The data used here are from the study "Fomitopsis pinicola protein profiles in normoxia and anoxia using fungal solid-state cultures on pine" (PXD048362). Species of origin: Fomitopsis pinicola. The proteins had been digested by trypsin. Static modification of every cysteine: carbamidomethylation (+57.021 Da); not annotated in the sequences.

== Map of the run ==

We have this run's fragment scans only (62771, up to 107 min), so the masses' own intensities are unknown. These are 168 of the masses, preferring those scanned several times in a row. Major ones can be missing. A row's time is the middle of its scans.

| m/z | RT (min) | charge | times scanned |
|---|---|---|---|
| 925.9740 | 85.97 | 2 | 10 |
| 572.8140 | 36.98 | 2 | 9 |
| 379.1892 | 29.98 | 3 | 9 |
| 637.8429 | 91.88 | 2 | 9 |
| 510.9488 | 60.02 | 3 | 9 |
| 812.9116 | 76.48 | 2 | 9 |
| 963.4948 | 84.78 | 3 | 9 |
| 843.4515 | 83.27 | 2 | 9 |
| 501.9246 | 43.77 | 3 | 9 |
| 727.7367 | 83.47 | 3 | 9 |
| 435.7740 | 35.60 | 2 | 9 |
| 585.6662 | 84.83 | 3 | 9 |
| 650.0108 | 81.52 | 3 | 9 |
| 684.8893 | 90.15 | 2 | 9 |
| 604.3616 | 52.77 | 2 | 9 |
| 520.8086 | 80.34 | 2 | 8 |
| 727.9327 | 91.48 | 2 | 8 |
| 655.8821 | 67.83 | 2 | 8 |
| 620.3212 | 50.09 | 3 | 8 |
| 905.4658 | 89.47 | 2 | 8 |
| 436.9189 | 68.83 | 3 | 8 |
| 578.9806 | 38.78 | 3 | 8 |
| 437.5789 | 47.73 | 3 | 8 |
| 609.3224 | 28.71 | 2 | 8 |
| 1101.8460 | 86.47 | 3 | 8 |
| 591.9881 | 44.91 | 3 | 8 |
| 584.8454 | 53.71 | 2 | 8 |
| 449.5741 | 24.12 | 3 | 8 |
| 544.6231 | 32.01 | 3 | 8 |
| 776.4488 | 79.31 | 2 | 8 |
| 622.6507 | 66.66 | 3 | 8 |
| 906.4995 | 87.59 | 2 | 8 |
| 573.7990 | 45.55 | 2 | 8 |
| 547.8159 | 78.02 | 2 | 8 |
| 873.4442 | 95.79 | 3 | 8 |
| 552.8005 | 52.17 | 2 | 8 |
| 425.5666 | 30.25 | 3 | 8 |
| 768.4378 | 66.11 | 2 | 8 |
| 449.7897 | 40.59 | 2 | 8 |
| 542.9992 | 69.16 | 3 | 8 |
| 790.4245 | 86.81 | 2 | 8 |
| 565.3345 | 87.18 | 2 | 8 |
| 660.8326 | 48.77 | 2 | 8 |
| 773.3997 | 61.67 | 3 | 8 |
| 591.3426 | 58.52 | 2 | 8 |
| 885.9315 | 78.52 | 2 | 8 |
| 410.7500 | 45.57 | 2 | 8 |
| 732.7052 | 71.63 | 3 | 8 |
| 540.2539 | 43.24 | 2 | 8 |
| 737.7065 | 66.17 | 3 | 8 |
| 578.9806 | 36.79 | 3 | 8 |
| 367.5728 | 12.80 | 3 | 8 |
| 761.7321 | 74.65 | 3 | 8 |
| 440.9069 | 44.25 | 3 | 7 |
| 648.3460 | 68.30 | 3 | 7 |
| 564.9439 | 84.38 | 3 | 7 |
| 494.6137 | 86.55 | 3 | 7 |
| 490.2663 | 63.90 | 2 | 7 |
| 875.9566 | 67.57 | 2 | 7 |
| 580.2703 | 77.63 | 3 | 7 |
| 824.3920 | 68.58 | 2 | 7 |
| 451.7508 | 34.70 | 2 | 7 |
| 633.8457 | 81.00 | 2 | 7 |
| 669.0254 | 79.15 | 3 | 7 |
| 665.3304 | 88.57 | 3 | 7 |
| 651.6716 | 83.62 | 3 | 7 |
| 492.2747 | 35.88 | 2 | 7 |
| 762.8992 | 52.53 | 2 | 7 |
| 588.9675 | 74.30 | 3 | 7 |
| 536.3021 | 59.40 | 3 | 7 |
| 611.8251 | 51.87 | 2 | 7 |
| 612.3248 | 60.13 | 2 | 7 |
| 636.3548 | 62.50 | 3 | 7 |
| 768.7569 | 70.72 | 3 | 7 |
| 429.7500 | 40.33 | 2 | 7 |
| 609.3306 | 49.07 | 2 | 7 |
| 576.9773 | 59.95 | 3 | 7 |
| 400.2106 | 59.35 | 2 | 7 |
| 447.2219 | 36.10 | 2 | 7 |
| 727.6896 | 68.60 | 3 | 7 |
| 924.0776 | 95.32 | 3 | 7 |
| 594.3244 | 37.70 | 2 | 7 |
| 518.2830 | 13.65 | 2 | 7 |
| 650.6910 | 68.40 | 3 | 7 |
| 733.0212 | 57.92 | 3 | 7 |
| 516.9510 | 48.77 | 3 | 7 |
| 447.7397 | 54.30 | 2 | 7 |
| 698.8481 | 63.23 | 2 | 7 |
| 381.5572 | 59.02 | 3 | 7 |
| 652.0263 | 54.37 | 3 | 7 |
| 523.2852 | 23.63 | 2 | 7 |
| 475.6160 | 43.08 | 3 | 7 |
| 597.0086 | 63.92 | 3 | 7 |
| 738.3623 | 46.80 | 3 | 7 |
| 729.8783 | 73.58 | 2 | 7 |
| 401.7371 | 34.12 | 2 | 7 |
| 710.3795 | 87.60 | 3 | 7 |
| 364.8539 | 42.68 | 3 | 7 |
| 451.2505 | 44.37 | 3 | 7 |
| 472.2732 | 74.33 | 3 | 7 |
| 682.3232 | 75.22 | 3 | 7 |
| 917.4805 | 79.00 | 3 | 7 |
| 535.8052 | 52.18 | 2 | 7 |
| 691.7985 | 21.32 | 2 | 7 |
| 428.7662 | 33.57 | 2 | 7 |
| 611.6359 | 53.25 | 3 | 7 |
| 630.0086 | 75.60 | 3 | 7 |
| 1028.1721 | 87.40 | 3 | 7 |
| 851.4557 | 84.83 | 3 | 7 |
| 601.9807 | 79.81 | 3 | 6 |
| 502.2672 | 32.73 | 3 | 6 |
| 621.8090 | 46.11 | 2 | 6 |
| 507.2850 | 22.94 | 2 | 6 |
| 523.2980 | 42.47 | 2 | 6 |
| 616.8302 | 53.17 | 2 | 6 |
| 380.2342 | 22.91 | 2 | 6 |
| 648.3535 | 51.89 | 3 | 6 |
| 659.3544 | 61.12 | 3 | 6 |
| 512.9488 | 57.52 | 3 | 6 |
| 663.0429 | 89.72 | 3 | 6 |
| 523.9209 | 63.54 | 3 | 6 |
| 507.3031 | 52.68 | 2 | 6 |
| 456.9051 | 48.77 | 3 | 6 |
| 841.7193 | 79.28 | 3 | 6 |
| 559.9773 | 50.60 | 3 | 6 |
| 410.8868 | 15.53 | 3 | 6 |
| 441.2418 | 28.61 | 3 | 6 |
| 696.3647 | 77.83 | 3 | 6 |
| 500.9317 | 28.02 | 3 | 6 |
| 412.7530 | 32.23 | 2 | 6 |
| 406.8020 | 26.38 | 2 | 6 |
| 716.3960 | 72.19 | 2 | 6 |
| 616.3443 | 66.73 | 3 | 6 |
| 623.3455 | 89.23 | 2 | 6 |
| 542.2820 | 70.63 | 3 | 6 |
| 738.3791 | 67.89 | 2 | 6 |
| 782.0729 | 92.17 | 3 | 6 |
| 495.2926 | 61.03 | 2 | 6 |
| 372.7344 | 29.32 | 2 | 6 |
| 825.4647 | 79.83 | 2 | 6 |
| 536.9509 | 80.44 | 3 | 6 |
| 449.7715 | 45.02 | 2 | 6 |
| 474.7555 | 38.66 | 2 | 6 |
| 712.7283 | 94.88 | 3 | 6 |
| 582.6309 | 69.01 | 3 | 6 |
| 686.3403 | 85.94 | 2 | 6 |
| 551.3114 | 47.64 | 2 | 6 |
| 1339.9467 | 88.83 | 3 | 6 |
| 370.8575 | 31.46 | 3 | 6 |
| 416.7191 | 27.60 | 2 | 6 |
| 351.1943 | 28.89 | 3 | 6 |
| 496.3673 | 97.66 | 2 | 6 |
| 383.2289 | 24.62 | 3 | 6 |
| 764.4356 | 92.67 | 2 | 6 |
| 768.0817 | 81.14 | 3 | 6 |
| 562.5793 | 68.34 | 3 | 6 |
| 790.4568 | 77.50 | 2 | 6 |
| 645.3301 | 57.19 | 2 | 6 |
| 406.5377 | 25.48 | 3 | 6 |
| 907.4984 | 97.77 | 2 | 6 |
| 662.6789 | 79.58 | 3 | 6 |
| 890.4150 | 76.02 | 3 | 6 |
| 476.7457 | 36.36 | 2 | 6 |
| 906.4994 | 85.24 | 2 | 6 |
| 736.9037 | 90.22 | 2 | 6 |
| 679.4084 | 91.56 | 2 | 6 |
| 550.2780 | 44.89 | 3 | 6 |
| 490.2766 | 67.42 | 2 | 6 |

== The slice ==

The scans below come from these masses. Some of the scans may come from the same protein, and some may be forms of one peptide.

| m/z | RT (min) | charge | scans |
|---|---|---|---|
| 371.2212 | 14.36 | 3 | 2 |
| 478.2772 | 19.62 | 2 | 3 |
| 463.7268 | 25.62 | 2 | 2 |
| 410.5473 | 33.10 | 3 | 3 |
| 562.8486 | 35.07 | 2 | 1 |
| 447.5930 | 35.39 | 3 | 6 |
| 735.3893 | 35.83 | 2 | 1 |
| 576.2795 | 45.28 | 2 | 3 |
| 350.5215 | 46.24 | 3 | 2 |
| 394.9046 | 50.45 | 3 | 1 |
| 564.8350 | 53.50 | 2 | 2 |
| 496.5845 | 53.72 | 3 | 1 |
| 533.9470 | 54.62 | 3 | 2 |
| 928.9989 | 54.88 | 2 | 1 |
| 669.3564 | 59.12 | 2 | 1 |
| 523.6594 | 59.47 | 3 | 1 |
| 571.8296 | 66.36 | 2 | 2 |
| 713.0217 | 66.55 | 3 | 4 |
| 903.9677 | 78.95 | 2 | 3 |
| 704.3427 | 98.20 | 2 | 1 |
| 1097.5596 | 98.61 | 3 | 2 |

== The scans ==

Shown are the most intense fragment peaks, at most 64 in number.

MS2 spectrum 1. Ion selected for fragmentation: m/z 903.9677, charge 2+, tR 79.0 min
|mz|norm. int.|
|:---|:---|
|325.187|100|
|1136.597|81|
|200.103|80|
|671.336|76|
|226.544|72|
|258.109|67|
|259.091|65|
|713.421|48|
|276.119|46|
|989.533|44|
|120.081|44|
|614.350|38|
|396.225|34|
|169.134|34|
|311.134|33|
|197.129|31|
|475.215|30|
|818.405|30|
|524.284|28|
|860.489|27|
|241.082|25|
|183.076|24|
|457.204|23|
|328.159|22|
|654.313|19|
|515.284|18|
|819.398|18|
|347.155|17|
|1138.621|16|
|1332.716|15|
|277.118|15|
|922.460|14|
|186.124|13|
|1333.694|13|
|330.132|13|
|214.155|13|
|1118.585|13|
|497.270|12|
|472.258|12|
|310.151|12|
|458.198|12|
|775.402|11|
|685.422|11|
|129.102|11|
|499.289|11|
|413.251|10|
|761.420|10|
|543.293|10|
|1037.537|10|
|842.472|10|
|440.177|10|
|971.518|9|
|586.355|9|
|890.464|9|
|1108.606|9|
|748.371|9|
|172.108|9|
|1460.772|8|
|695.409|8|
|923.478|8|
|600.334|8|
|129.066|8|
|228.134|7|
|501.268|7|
Peak identities: y2 +QE = 276.119, y3 +A = 347.155, y4 +Q = 475.215, y6 +PV = 671.336, y7 +F = 818.405, b5 = 515.284, b6 +V = 614.350, b7 +V = 713.421, b8 +F = 860.489, b9 +E = 989.533, b10 +F = 1136.597, b12 +PV = 1332.716, b13 +Q = 1460.772, y2-H2O = 258.109, y2-NH3 = 259.091, y3-NH3 = 330.132, y4-H2O = 457.204, y6-NH3 = 654.313, b2-H2O = 197.129, b5-H2O = 497.270, b7-H2O = 695.409, b8-H2O = 842.472, b9-H2O = 971.518, b10-H2O = 1118.585, a6 = 586.355, a7 = 685.422, a10 = 1108.606, internal-QA-CO = 172.108, internal-GK = 186.124, internal-QA = 200.103, internal-VQ = 228.134, internal-FE = 277.118, internal-PVQ = 325.187, internal-QAQ = 328.159, internal-PVQA = 396.225, internal-FPVQ = 472.258, internal-PVQAQ = 524.284, Imm-F = 120.081
Call: LTGKDVVFEFPVQAQE, probability 99%

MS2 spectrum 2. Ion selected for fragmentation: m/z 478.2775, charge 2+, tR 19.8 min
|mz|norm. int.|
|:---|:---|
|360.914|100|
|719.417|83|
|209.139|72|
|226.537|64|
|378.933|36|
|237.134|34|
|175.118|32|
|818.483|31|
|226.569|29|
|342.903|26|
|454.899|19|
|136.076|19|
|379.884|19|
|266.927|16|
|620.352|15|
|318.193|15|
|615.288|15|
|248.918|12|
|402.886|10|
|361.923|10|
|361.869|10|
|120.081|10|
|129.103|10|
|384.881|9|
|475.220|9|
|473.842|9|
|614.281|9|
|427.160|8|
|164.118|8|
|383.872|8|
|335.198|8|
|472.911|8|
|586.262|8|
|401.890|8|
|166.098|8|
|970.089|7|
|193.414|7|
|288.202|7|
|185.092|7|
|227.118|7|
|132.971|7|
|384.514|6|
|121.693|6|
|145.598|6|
Peak identities: y1 +R = 175.118, y5 = 620.352, y6 +V = 719.417, y7 +V = 818.483, b2 +HV = 237.134, b3-H2O = 318.193, a2 = 209.139, Imm-F = 120.081
Call: HVVFVAQR, probability 99%

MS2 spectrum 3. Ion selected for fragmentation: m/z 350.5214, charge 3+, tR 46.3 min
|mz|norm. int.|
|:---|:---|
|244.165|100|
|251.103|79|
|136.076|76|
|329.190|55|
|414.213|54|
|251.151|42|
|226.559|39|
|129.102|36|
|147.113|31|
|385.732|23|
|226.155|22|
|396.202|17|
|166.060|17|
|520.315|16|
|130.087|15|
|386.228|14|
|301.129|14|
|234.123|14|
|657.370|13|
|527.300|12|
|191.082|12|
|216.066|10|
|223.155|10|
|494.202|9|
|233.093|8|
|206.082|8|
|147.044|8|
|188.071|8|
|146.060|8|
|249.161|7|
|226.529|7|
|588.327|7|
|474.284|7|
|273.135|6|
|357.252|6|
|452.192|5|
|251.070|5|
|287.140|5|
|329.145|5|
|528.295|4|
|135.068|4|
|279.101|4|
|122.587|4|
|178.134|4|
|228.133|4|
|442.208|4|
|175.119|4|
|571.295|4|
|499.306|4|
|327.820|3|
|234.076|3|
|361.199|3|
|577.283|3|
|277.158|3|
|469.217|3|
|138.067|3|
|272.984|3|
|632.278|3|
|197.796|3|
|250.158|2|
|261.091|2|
Peak identities: y1 +K = 147.113, y2 +P = 244.165, y2^2 = 122.587, y3 +I = 357.252, y4 +Y = 520.315, y5 +H = 657.370, y5^2 = 329.190, y6^2 +L = 385.732, b2 +DY = 279.101, y1-H2O = 129.102, y1-NH3 = 130.087, y2-H2O = 226.155, b2-H2O = 261.091, a2 = 251.103, internal-LH-CO = 223.155, internal-LH = 251.151, internal-HY-CO = 273.135, internal-HY = 301.129, internal-YLH = 414.213, internal-LHYI = 527.300, Imm-Y = 136.076
Call: DYLHYIPK as its M+1 isotope, probability 99%

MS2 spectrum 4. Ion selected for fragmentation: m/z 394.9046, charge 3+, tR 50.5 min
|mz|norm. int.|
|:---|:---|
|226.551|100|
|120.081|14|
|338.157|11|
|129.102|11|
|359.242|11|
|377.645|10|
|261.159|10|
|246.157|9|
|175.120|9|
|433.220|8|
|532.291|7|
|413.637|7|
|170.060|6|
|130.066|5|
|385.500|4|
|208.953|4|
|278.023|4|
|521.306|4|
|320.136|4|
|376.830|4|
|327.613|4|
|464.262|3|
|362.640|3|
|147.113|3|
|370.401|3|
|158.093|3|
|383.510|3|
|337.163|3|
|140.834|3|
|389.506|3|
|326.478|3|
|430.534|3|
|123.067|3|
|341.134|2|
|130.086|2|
Peak identities: y1 +K = 147.113, y2 +N = 261.159, y4 +FL = 521.306, b3 +QAH = 337.163, y1-H2O = 129.102, y1-NH3 = 130.086, b3-NH3 = 320.136, b4-NH3 = 433.220, b5-NH3 = 532.291, Imm-F = 120.081
Call: QAHLVLFLNK, probability 90%

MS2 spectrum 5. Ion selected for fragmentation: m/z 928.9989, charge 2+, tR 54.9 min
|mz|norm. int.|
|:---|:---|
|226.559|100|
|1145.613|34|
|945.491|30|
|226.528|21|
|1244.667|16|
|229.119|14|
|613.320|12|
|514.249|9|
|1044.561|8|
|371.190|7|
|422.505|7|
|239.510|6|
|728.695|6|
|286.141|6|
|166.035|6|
Peak identities: y8 = 945.491, y9 +V = 1044.561, y10 +T = 1145.613, y11 +V = 1244.667, b2 +VE = 229.119, b5 +LGD = 514.249, b6 +V = 613.320, internal-LGD = 286.141, internal-GDVV = 371.190
Call: VELGDVVTVGQCRPLSK, probability 90%

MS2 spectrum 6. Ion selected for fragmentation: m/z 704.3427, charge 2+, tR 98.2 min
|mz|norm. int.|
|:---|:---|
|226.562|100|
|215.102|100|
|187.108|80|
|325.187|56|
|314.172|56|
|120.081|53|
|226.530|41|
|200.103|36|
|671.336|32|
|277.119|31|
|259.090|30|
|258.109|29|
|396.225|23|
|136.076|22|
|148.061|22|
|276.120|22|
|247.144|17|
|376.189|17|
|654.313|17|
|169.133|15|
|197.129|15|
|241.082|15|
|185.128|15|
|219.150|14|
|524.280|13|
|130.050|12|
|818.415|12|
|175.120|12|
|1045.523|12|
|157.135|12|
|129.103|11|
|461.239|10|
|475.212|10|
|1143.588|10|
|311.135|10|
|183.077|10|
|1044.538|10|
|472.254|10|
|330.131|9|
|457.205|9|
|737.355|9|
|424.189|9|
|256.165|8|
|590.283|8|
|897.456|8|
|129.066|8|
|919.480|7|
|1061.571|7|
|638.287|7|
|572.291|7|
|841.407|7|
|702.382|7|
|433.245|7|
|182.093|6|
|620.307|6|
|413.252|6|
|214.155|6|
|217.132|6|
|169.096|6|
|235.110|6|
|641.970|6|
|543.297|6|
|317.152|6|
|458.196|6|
Against scan 1, this peptide measures about 399.25 Da lighter. The peaks in common include that scan's y2, y4 and y6. Shifted by that mass: that scan's b6 to 215.102 (b2 here), b7 to 314.172 (b3 here), b8 to 461.239 (b4 here), b9 to 590.283 (b5 here), b10 to 737.355 (b6 here).
Peak identities: y1 +E = 148.061, y2 +Q = 276.120, y4 +QA = 475.212, y6 +PV = 671.336, b2 +DV = 215.102, b3 +V = 314.172, b4 +F = 461.239, b5 +E = 590.283, b6 +F = 737.355, y1-H2O = 130.050, y2-H2O = 258.109, y2-NH3 = 259.090, y3-NH3 = 330.131, y4-H2O = 457.205, y6-NH3 = 654.313, a2 = 187.108, a4 = 433.245, internal-PV-CO = 169.133, internal-PV = 197.129, internal-QA = 200.103, internal-VF-CO = 219.150, internal-VF = 247.144, internal-FE = 277.119, internal-PVQ = 325.187, internal-VFE = 376.189, internal-PVQA = 396.225, internal-FEF = 424.189, internal-FPVQ = 472.254, internal-PVQAQ = 524.280, Imm-F = 120.081
Call: DVVFEFPVQAQE, probability 99%

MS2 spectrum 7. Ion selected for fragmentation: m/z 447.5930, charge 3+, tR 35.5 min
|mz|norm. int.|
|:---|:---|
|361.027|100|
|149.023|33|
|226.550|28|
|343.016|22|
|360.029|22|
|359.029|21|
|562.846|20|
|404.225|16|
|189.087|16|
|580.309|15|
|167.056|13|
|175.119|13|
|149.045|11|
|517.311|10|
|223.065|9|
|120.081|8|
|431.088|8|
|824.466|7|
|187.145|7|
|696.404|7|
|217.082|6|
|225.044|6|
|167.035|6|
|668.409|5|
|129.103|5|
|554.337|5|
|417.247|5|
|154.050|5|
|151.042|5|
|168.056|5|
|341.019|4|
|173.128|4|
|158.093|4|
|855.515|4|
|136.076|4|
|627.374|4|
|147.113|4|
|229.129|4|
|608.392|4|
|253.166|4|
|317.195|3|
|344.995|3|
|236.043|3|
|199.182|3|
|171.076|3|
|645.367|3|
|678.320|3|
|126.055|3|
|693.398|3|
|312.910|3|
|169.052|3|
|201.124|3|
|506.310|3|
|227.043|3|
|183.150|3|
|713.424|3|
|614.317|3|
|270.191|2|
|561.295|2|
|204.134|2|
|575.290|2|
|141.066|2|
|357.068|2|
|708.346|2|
Peak identities: y1 +R = 175.119, y3 +AA = 317.195, y4 +S = 404.225, y5 +I = 517.311, y6 +Q = 645.367, y8 +PL = 855.515, y9^2 +R = 506.310, y10^2 +L = 562.846, y11^2 +E = 627.374, b2 +SE = 217.082, b6 = 696.404, b7 +Q = 824.466, y1-NH3 = 158.093, y2-NH3 = 229.129, y10-NH3^2 = 554.337, a2 = 189.087, a6 = 668.409
Call: SELRPLQISAAR, probability 99%

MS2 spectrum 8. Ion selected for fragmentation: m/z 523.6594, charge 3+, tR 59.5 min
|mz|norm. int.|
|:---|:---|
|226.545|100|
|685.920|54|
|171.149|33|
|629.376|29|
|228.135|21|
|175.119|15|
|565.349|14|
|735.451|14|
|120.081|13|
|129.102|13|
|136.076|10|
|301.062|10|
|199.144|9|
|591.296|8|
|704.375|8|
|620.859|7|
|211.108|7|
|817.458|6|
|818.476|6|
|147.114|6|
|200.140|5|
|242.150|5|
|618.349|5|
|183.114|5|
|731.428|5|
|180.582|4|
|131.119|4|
Peak identities: y1 +R = 175.119, y9^2 = 565.349, y10^2 +Q = 629.376, y11^2 +I = 685.920, y12^2 +V = 735.451, b2 +VV = 199.144, y10-NH3^2 = 620.859, a2 = 171.149, internal-NI-CO = 200.140, internal-NI = 228.135, internal-IQ = 242.150, Imm-Y = 136.076
Call: VVIQYNIVRPVLR, probability 90%

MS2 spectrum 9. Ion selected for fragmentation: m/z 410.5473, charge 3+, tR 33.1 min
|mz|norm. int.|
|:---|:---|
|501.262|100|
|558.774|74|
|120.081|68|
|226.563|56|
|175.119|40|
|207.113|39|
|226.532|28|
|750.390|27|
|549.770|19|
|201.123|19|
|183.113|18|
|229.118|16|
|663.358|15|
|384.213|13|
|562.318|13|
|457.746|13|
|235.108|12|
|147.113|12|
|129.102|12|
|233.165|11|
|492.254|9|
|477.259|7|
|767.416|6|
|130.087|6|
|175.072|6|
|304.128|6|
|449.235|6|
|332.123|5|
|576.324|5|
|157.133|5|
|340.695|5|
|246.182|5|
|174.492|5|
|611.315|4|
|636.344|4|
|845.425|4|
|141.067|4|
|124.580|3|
Peak identities: y1 +R = 175.119, y5^2 = 340.695, y6 +S = 767.416, y6^2 = 384.213, y7^2 +F = 457.746, y8^2 +S = 501.262, y9^2 +D = 558.774, b2 +LD = 229.118, y3-NH3 = 477.259, y4-NH3 = 576.324, y5-NH3 = 663.358, y6-NH3 = 750.390, y7-NH3^2 = 449.235, y8-H2O^2 = 492.254, y9-H2O^2 = 549.770, a2 = 201.123, internal-SS = 175.072, internal-SF-CO = 207.113, internal-SF = 235.108, Imm-F = 120.081
Call: LDSFSSVYRR, probability 99%

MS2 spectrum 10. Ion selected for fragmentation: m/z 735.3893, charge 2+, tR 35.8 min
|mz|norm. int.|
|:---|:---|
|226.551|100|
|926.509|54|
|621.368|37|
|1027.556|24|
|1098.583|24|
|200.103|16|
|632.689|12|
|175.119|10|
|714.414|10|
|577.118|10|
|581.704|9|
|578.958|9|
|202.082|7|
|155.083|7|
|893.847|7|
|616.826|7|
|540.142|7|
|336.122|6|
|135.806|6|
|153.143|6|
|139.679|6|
Peak identities: y1 +R = 175.119, y6 = 714.414, y8 +PD = 926.509, y9 +T = 1027.556, y10 +A = 1098.583, b2-H2O = 155.083
Call: ATAQATPDQLAINR, probability 90%

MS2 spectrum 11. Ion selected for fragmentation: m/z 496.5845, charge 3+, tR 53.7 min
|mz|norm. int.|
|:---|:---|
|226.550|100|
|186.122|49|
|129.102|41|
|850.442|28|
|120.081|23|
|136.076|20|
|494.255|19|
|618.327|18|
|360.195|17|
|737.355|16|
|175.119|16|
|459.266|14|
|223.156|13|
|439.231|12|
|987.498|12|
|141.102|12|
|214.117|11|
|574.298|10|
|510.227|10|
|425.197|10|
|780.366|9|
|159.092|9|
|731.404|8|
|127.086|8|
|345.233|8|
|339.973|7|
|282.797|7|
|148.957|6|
Peak identities: y1 +R = 175.119, y4 +GGA = 360.195, y5 +V = 459.266, y6 +D = 574.298, y7 +Y = 737.355, y8 +L = 850.442, y9 +H = 987.498, y9^2 = 494.255, b2 +NV = 214.117, a2 = 186.122, Imm-Y = 136.076, Imm-W = 159.092
Call: NVTWHLYDVGGAR, probability 99%

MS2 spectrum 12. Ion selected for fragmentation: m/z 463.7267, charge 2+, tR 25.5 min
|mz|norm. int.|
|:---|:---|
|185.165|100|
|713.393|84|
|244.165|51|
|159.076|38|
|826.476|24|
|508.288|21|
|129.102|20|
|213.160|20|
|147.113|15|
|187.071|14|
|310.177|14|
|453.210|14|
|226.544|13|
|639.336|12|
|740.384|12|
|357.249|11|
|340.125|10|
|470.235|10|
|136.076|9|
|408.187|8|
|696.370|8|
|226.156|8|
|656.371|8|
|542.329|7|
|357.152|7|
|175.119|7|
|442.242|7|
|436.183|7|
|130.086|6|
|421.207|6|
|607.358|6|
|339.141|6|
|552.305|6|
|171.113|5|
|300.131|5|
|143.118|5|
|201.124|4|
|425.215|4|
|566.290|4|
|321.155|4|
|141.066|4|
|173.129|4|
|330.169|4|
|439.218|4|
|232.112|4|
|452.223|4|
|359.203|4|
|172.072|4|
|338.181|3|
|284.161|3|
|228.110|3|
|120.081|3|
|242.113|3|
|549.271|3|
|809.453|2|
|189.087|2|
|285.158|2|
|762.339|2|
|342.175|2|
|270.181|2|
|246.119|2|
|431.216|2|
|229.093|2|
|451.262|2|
Peak identities: y1 +K = 147.113, y2 +Y = 310.177, y3 +E = 439.218, y4 +L = 552.305, y5 +S = 639.336, y6 +T = 740.384, b2 +DA = 187.071, y1-H2O = 129.102, y1-NH3 = 130.086, y3-H2O = 421.207, b7-H2O = 762.339, a2 = 159.076, internal-SLE = 330.169, internal-TSLE = 431.216, Imm-Y = 136.076
Call: DATSLEYK, probability 99%

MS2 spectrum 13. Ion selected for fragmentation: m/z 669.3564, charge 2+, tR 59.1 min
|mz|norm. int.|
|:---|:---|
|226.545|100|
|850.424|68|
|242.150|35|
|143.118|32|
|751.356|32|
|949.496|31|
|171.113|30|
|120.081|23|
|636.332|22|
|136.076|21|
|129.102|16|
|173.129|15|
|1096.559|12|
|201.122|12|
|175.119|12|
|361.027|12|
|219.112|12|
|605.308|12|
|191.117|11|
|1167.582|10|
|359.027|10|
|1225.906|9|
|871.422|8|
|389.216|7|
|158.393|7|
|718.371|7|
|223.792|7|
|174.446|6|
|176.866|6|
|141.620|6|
Peak identities: y1 +R = 175.119, y6 = 636.332, y7 +D = 751.356, y8 +V = 850.424, y9 +V = 949.496, y10 +F = 1096.559, y11 +A = 1167.582, b2 +GI = 171.113, b3 +A = 242.150, b4 +F = 389.216, a2 = 143.118, internal-TV-CO = 173.129, internal-AF-CO = 191.117, internal-TV = 201.122, internal-AF = 219.112, Imm-F = 120.081
Call: GIAFVVDSSTVSR, probability 99%

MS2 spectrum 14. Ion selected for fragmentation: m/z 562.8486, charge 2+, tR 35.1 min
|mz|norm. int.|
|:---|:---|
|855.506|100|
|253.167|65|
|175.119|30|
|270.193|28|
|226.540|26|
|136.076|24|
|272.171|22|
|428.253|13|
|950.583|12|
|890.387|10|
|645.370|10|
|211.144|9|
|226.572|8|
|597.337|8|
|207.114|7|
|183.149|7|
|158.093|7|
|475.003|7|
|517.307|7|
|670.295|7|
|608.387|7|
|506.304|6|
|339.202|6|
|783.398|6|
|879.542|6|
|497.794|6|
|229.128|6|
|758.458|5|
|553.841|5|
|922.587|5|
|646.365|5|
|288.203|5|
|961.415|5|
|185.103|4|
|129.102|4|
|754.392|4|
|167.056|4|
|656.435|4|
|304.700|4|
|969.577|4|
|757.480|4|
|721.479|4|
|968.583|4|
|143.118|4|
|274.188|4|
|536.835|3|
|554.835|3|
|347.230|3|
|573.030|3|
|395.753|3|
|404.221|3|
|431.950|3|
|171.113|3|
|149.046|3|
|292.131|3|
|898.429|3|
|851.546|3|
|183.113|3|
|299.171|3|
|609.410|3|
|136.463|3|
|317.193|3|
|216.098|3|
Compared with scan 7, this peptide measures about 216.07 Da lighter. Shared peaks include that scan's y1, y3, y4, y5, y6, y8 and y9^2. Moved by the same mass: that scan's b7 to 608.387 (b5 here).
Peak identities: y1 +R = 175.119, y3 +AA = 317.193, y4 +S = 404.221, y5 +I = 517.307, y6 +Q = 645.370, y7 +L = 758.458, y8 +P = 855.506, y8^2 = 428.253, y9^2 +R = 506.304, b2 +LR = 270.193, b5 +PLQ = 608.387, b5^2 = 304.700, b6 +I = 721.479, b8 +SA = 879.542, b9 +A = 950.583, y1-NH3 = 158.093, y2-NH3 = 229.128, y9-NH3^2 = 497.794, b2-NH3 = 253.167, b7-H2O^2 = 395.753, a8 = 851.546, a9 = 922.587, precursor-H2O^2 = 553.841, internal-PL-CO = 183.149, internal-PL = 211.144, internal-PLQ = 339.202
Call: LRPLQISAAR, probability 99%

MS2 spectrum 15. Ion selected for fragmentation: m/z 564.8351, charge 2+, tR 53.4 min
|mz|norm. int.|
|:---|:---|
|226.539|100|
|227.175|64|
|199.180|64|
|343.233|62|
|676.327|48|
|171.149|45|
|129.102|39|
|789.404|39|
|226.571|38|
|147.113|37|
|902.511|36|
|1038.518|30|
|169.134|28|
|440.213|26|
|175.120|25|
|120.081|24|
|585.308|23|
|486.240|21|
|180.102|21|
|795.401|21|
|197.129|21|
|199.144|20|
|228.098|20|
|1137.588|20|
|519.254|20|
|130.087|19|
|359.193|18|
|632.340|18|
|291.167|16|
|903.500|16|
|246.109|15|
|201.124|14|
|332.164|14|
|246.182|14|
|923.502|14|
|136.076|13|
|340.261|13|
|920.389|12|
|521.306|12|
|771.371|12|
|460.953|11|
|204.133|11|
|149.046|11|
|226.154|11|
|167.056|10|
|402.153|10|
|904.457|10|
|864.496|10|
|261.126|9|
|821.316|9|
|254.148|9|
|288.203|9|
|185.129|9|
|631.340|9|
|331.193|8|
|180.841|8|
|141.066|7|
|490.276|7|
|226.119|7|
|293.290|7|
Peak identities: y1 +K = 147.113, y2 +G = 204.133, y3 +S = 291.167, y7 = 676.327, y8 +L = 789.404, y9 +L = 902.511, b2 +LL = 227.175, b3 +L = 340.261, y1-H2O = 129.102, y1-NH3 = 130.087, a2 = 199.180
Call: LLLLGQAESGK, probability 95%
Apparently also in the isolation window: VVSSAIVDKYIGESAR, charge 3, m/z 565.31; its peaks: y1 = 175.120, b2 = 199.144, y5 = 519.254, y6 = 632.340, y7 = 795.401, y8 = 923.502, y9 = 1038.518, y10 = 1137.588

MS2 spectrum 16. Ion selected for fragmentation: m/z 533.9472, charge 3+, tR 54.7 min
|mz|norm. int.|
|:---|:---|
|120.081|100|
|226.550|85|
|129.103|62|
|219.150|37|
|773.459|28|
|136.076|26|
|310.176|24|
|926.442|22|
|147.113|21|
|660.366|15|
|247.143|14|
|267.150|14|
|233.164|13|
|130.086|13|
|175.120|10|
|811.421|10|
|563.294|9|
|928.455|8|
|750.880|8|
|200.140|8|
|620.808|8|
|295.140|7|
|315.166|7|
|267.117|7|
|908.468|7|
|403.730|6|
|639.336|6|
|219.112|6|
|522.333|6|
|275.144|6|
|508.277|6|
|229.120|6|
Relative to scan 12, the neutral mass is about 673.38 Da heavier. Shared peaks include that scan's y1, y2 and y5.
Peak identities: y1 +K = 147.113, y2 +Y = 310.176, y5 +SLE = 639.336, y7 +AT = 811.421, y8 +D = 926.442, y10^2 +AK = 563.294, y11^2 +D = 620.808, y13^2 +FL = 750.880, b2 +VF = 247.143, y1-H2O = 129.103, y1-NH3 = 130.086, a2 = 219.150, internal-AK = 200.140, internal-LD = 229.120, internal-DAK = 315.166, Imm-F = 120.081, Imm-Y = 136.076
Call: VFLDAKDATSLEYK, probability 99%

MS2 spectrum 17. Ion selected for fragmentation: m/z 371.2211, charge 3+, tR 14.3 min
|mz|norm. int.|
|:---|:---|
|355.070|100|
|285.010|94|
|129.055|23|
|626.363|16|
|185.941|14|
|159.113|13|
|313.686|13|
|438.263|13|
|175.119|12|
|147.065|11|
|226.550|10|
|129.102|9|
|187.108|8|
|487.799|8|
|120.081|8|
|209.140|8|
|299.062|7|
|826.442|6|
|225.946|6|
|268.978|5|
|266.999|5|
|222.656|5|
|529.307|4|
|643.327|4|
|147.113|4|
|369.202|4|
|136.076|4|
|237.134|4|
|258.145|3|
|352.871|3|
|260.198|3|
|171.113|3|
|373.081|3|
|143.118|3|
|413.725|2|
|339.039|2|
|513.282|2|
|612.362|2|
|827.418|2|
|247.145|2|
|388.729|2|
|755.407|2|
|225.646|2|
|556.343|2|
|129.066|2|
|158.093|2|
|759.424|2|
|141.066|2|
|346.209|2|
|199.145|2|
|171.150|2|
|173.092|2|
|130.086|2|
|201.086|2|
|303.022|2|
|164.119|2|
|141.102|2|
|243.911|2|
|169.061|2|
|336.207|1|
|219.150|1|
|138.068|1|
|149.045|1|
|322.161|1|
Peak identities: y1 +R = 175.119, y6^2 = 388.729, y7^2 +V = 438.263, y8^2 +V = 487.799, b2 +HV = 237.134, b3 +V = 336.207, y1-NH3 = 158.093, y4-NH3 = 513.282, y5-NH3 = 612.362, y6-NH3 = 759.424, a2 = 209.140, Imm-F = 120.081
Call: HVVFVAQRR, probability 90%
Apparently also in the isolation window: VSVAEPPKER, charge 3, m/z 371.21; its peaks: b2 = 187.108, y4 = 529.307, y5 = 626.363, y6 = 755.407, y7 = 826.442

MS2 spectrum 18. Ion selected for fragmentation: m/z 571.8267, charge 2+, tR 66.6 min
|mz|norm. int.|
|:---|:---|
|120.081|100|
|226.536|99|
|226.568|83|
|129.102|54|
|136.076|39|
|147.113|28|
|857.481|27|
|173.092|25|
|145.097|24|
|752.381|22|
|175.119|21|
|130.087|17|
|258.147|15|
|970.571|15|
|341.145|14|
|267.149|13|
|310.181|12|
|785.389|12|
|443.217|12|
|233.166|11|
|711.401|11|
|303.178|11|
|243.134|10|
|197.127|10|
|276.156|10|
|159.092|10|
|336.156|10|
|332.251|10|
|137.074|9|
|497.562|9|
Peak identities: y1 +K = 147.113, y2 +Y = 310.181, y7 = 857.481, y8 +I = 970.571, b2 +TA = 173.092, y1-H2O = 129.102, y1-NH3 = 130.087, a2 = 145.097, internal-FST = 336.156, Imm-F = 120.081, Imm-Y = 136.076
Call: TAIFSTLVYK, probability 80%; or something else, probability 20%

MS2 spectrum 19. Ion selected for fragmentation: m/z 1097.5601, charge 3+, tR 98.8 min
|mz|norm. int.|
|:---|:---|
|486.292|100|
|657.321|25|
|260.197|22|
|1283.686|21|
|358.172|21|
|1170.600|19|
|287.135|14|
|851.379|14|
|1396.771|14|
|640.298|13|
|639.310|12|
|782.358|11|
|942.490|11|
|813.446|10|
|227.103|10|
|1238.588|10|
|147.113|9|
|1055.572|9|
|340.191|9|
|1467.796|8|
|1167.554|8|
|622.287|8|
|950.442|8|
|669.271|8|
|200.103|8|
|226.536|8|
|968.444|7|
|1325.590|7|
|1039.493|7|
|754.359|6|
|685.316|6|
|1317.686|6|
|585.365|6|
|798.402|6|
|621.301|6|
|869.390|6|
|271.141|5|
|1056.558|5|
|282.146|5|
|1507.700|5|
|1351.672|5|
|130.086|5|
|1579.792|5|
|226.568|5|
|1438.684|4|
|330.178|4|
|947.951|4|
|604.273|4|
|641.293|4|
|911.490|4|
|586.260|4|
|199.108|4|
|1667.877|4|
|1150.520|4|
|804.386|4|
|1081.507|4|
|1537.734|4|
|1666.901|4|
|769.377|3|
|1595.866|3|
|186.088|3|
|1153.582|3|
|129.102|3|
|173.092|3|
Peak identities: y1 +K = 147.113, y2 +L = 260.197, y4 +PE = 486.292, y5 +V = 585.365, y7 +NN = 813.446, y8 +E = 942.490, y9 +L = 1055.572, y10 +D = 1170.600, y11 +I = 1283.686, y12 +I = 1396.771, y13 +A = 1467.796, y14 +Q = 1595.866, y15 +A = 1666.901, y24^2 = 1317.686, b2 +TA = 173.092, b3 +N = 287.135, b4 +A = 358.172, b7 +PTT = 657.321, b13 = 1325.590, y1-H2O = 129.102, y1-NH3 = 130.086, y10-NH3 = 1153.582, b7-H2O = 639.310, b7-NH3 = 640.298, b15-H2O = 1507.700, a4 = 330.178, internal-AN = 186.088, internal-PT = 199.108, internal-AQ = 200.103, internal-PE = 227.103, internal-AQA = 271.141, internal-PPDETE = 669.271
Call: TANAPTTPPDETEISVAQAIIDLENNVPELK, probability 99%

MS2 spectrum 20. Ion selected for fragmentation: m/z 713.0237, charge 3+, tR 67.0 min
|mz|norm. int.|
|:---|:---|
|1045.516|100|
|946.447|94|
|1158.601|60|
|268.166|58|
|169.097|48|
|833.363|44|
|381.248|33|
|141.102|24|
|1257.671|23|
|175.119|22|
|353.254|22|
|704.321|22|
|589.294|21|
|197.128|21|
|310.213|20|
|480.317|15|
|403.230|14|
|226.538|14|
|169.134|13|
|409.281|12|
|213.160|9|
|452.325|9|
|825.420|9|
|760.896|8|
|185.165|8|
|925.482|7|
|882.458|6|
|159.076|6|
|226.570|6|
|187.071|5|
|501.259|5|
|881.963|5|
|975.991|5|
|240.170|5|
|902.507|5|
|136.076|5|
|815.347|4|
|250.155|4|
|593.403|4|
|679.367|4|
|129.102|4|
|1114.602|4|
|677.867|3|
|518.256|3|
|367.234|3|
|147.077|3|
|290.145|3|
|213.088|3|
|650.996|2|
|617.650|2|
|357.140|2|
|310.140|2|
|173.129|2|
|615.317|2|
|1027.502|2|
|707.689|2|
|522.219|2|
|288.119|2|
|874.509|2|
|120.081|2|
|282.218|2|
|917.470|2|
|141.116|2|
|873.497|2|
Peak identities: y1 +R = 175.119, y8^2 = 501.259, y10^2 +LD = 615.317, y11^2 +K = 679.367, y12^2 +Y = 760.896, y13^2 +E = 825.420, y14^2 +L = 881.963, y15^2 +S = 925.482, y16^2 +T = 975.991, b2 +DA = 187.071, b3 +T = 288.119, b4-H2O = 357.140, a2 = 159.076, Imm-F = 120.081, Imm-Y = 136.076, y14^2 iso1 = 882.458
Call: DATSLEYKLDSFSSVYRR, probability 90%

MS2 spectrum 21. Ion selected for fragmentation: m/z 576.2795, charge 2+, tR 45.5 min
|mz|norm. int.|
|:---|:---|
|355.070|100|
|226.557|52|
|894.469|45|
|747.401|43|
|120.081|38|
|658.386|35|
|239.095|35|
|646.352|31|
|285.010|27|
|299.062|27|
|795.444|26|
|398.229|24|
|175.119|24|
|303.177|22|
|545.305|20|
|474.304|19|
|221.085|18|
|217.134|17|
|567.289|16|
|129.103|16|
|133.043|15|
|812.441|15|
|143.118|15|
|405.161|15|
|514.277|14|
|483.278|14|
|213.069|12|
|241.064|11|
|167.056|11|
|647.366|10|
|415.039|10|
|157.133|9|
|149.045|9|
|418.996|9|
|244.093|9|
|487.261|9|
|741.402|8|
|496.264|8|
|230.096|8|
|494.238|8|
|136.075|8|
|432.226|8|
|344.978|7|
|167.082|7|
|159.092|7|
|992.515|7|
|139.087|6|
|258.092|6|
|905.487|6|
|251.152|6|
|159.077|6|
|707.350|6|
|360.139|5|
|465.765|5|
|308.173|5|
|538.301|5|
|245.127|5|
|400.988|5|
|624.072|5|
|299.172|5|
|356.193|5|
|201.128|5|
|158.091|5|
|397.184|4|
Peak identities: y1 +R = 175.119, y4 +VSI = 474.304, y6 +GD = 646.352, y7 +T = 747.401, y8 +F = 894.469, y9^2 +P = 496.264, b2 +CP = 258.092, b3 +F = 405.161, y1-NH3 = 158.091, y9-H2O^2 = 487.261, a1 = 133.043, a2 = 230.096, Imm-F = 120.081
Call: CPFTGDVSIR, probability 99%

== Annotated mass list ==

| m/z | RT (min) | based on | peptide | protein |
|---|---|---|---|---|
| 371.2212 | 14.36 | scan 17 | HVVFVAQRR | Cns1/TTC4 wheel domain-containing protein (S8ECR7) |
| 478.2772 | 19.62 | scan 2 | HVVFVAQR | Cns1/TTC4 wheel domain-containing protein (S8ECR7) |
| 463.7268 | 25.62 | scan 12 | DATSLEYK | Cns1/TTC4 wheel domain-containing protein (S8ECR7) |
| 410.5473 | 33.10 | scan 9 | LDSFSSVYRR | Cns1/TTC4 wheel domain-containing protein (S8ECR7) |
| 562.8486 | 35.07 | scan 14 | LRPLQISAAR | Cns1/TTC4 wheel domain-containing protein (S8ECR7) |
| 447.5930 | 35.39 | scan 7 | SELRPLQISAAR | Cns1/TTC4 wheel domain-containing protein (S8ECR7) |
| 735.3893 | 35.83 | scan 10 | ATAQATPDQLAINR | Signal recognition particle receptor subunit beta (S8DKM3) |
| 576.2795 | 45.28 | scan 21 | CPFTGDVSIR | Small ribosomal subunit protein uS17 N-terminal domain-containing protein (S8EJF2) |
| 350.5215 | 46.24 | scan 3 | DYLHYIPK as its M+1 isotope | Small ribosomal subunit protein uS17 N-terminal domain-containing protein (S8EJF2) |
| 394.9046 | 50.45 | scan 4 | QAHLVLFLNK | G-protein alpha subunit (S8ERB1) |
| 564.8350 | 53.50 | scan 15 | LLLLGQAESGK | G-protein alpha subunit (S8ERB1) |
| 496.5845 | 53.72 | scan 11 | NVTWHLYDVGGAR | G-protein alpha subunit (S8ERB1) |
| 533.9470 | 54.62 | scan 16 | VFLDAKDATSLEYK | Cns1/TTC4 wheel domain-containing protein (S8ECR7) |
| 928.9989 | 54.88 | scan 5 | VELGDVVTVGQCRPLSK | Small ribosomal subunit protein uS17 N-terminal domain-containing protein (S8EJF2) |
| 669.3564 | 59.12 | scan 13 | GIAFVVDSSTVSR | Signal recognition particle receptor subunit beta (S8DKM3) |
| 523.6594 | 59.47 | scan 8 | VVIQYNIVRPVLR | G-protein alpha subunit (S8ERB1) |
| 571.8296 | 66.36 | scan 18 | TAIFSTLVYK (uncertain) | Signal recognition particle receptor subunit beta (S8DKM3), if the peptide is right |
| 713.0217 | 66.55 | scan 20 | DATSLEYKLDSFSSVYRR | Cns1/TTC4 wheel domain-containing protein (S8ECR7) |
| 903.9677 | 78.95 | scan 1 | LTGKDVVFEFPVQAQE | Cns1/TTC4 wheel domain-containing protein (S8ECR7) |
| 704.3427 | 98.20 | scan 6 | DVVFEFPVQAQE | Cns1/TTC4 wheel domain-containing protein (S8ECR7) |
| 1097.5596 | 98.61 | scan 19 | TANAPTTPPDETEISVAQAIIDLENNVPELK | Cns1/TTC4 wheel domain-containing protein (S8ECR7) |

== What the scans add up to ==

- Scans 1, 2, 6, 7, 9, 12, 14, 16, 17, 19 and 20: 11 peptides of Cns1/TTC4 wheel domain-containing protein (FOMPIDRAFT_151062, S8ECR7, Fomitopsis schrenkii). These scans cover residues 361-403, 445-453 and 508-547 of its 547 residues.
- Scans 3, 5 and 21: 3 peptides of Small ribosomal subunit protein uS17 N-terminal domain-containing protein (FOMPIDRAFT_1021997, S8EJF2, Fomitopsis schrenkii). These scans cover residues 58-67, 89-96 and 117-133 of its 155 residues.
- Scans 4, 8, 11 and 15: 4 peptides of G-protein alpha subunit (FOMPIDRAFT_67446, S8ERB1, Fomitopsis schrenkii). These scans cover residues 73-83, 108-120, 367-379 and 435-444 of its 532 residues.
- Scans 10 and 13: 2 peptides of Signal recognition particle receptor subunit beta (FOMPIDRAFT_1136422, S8DKM3, Fomitopsis schrenkii). These scans cover residues 122-134 and 174-187 of its 278 residues. Scan 18 may belong here too.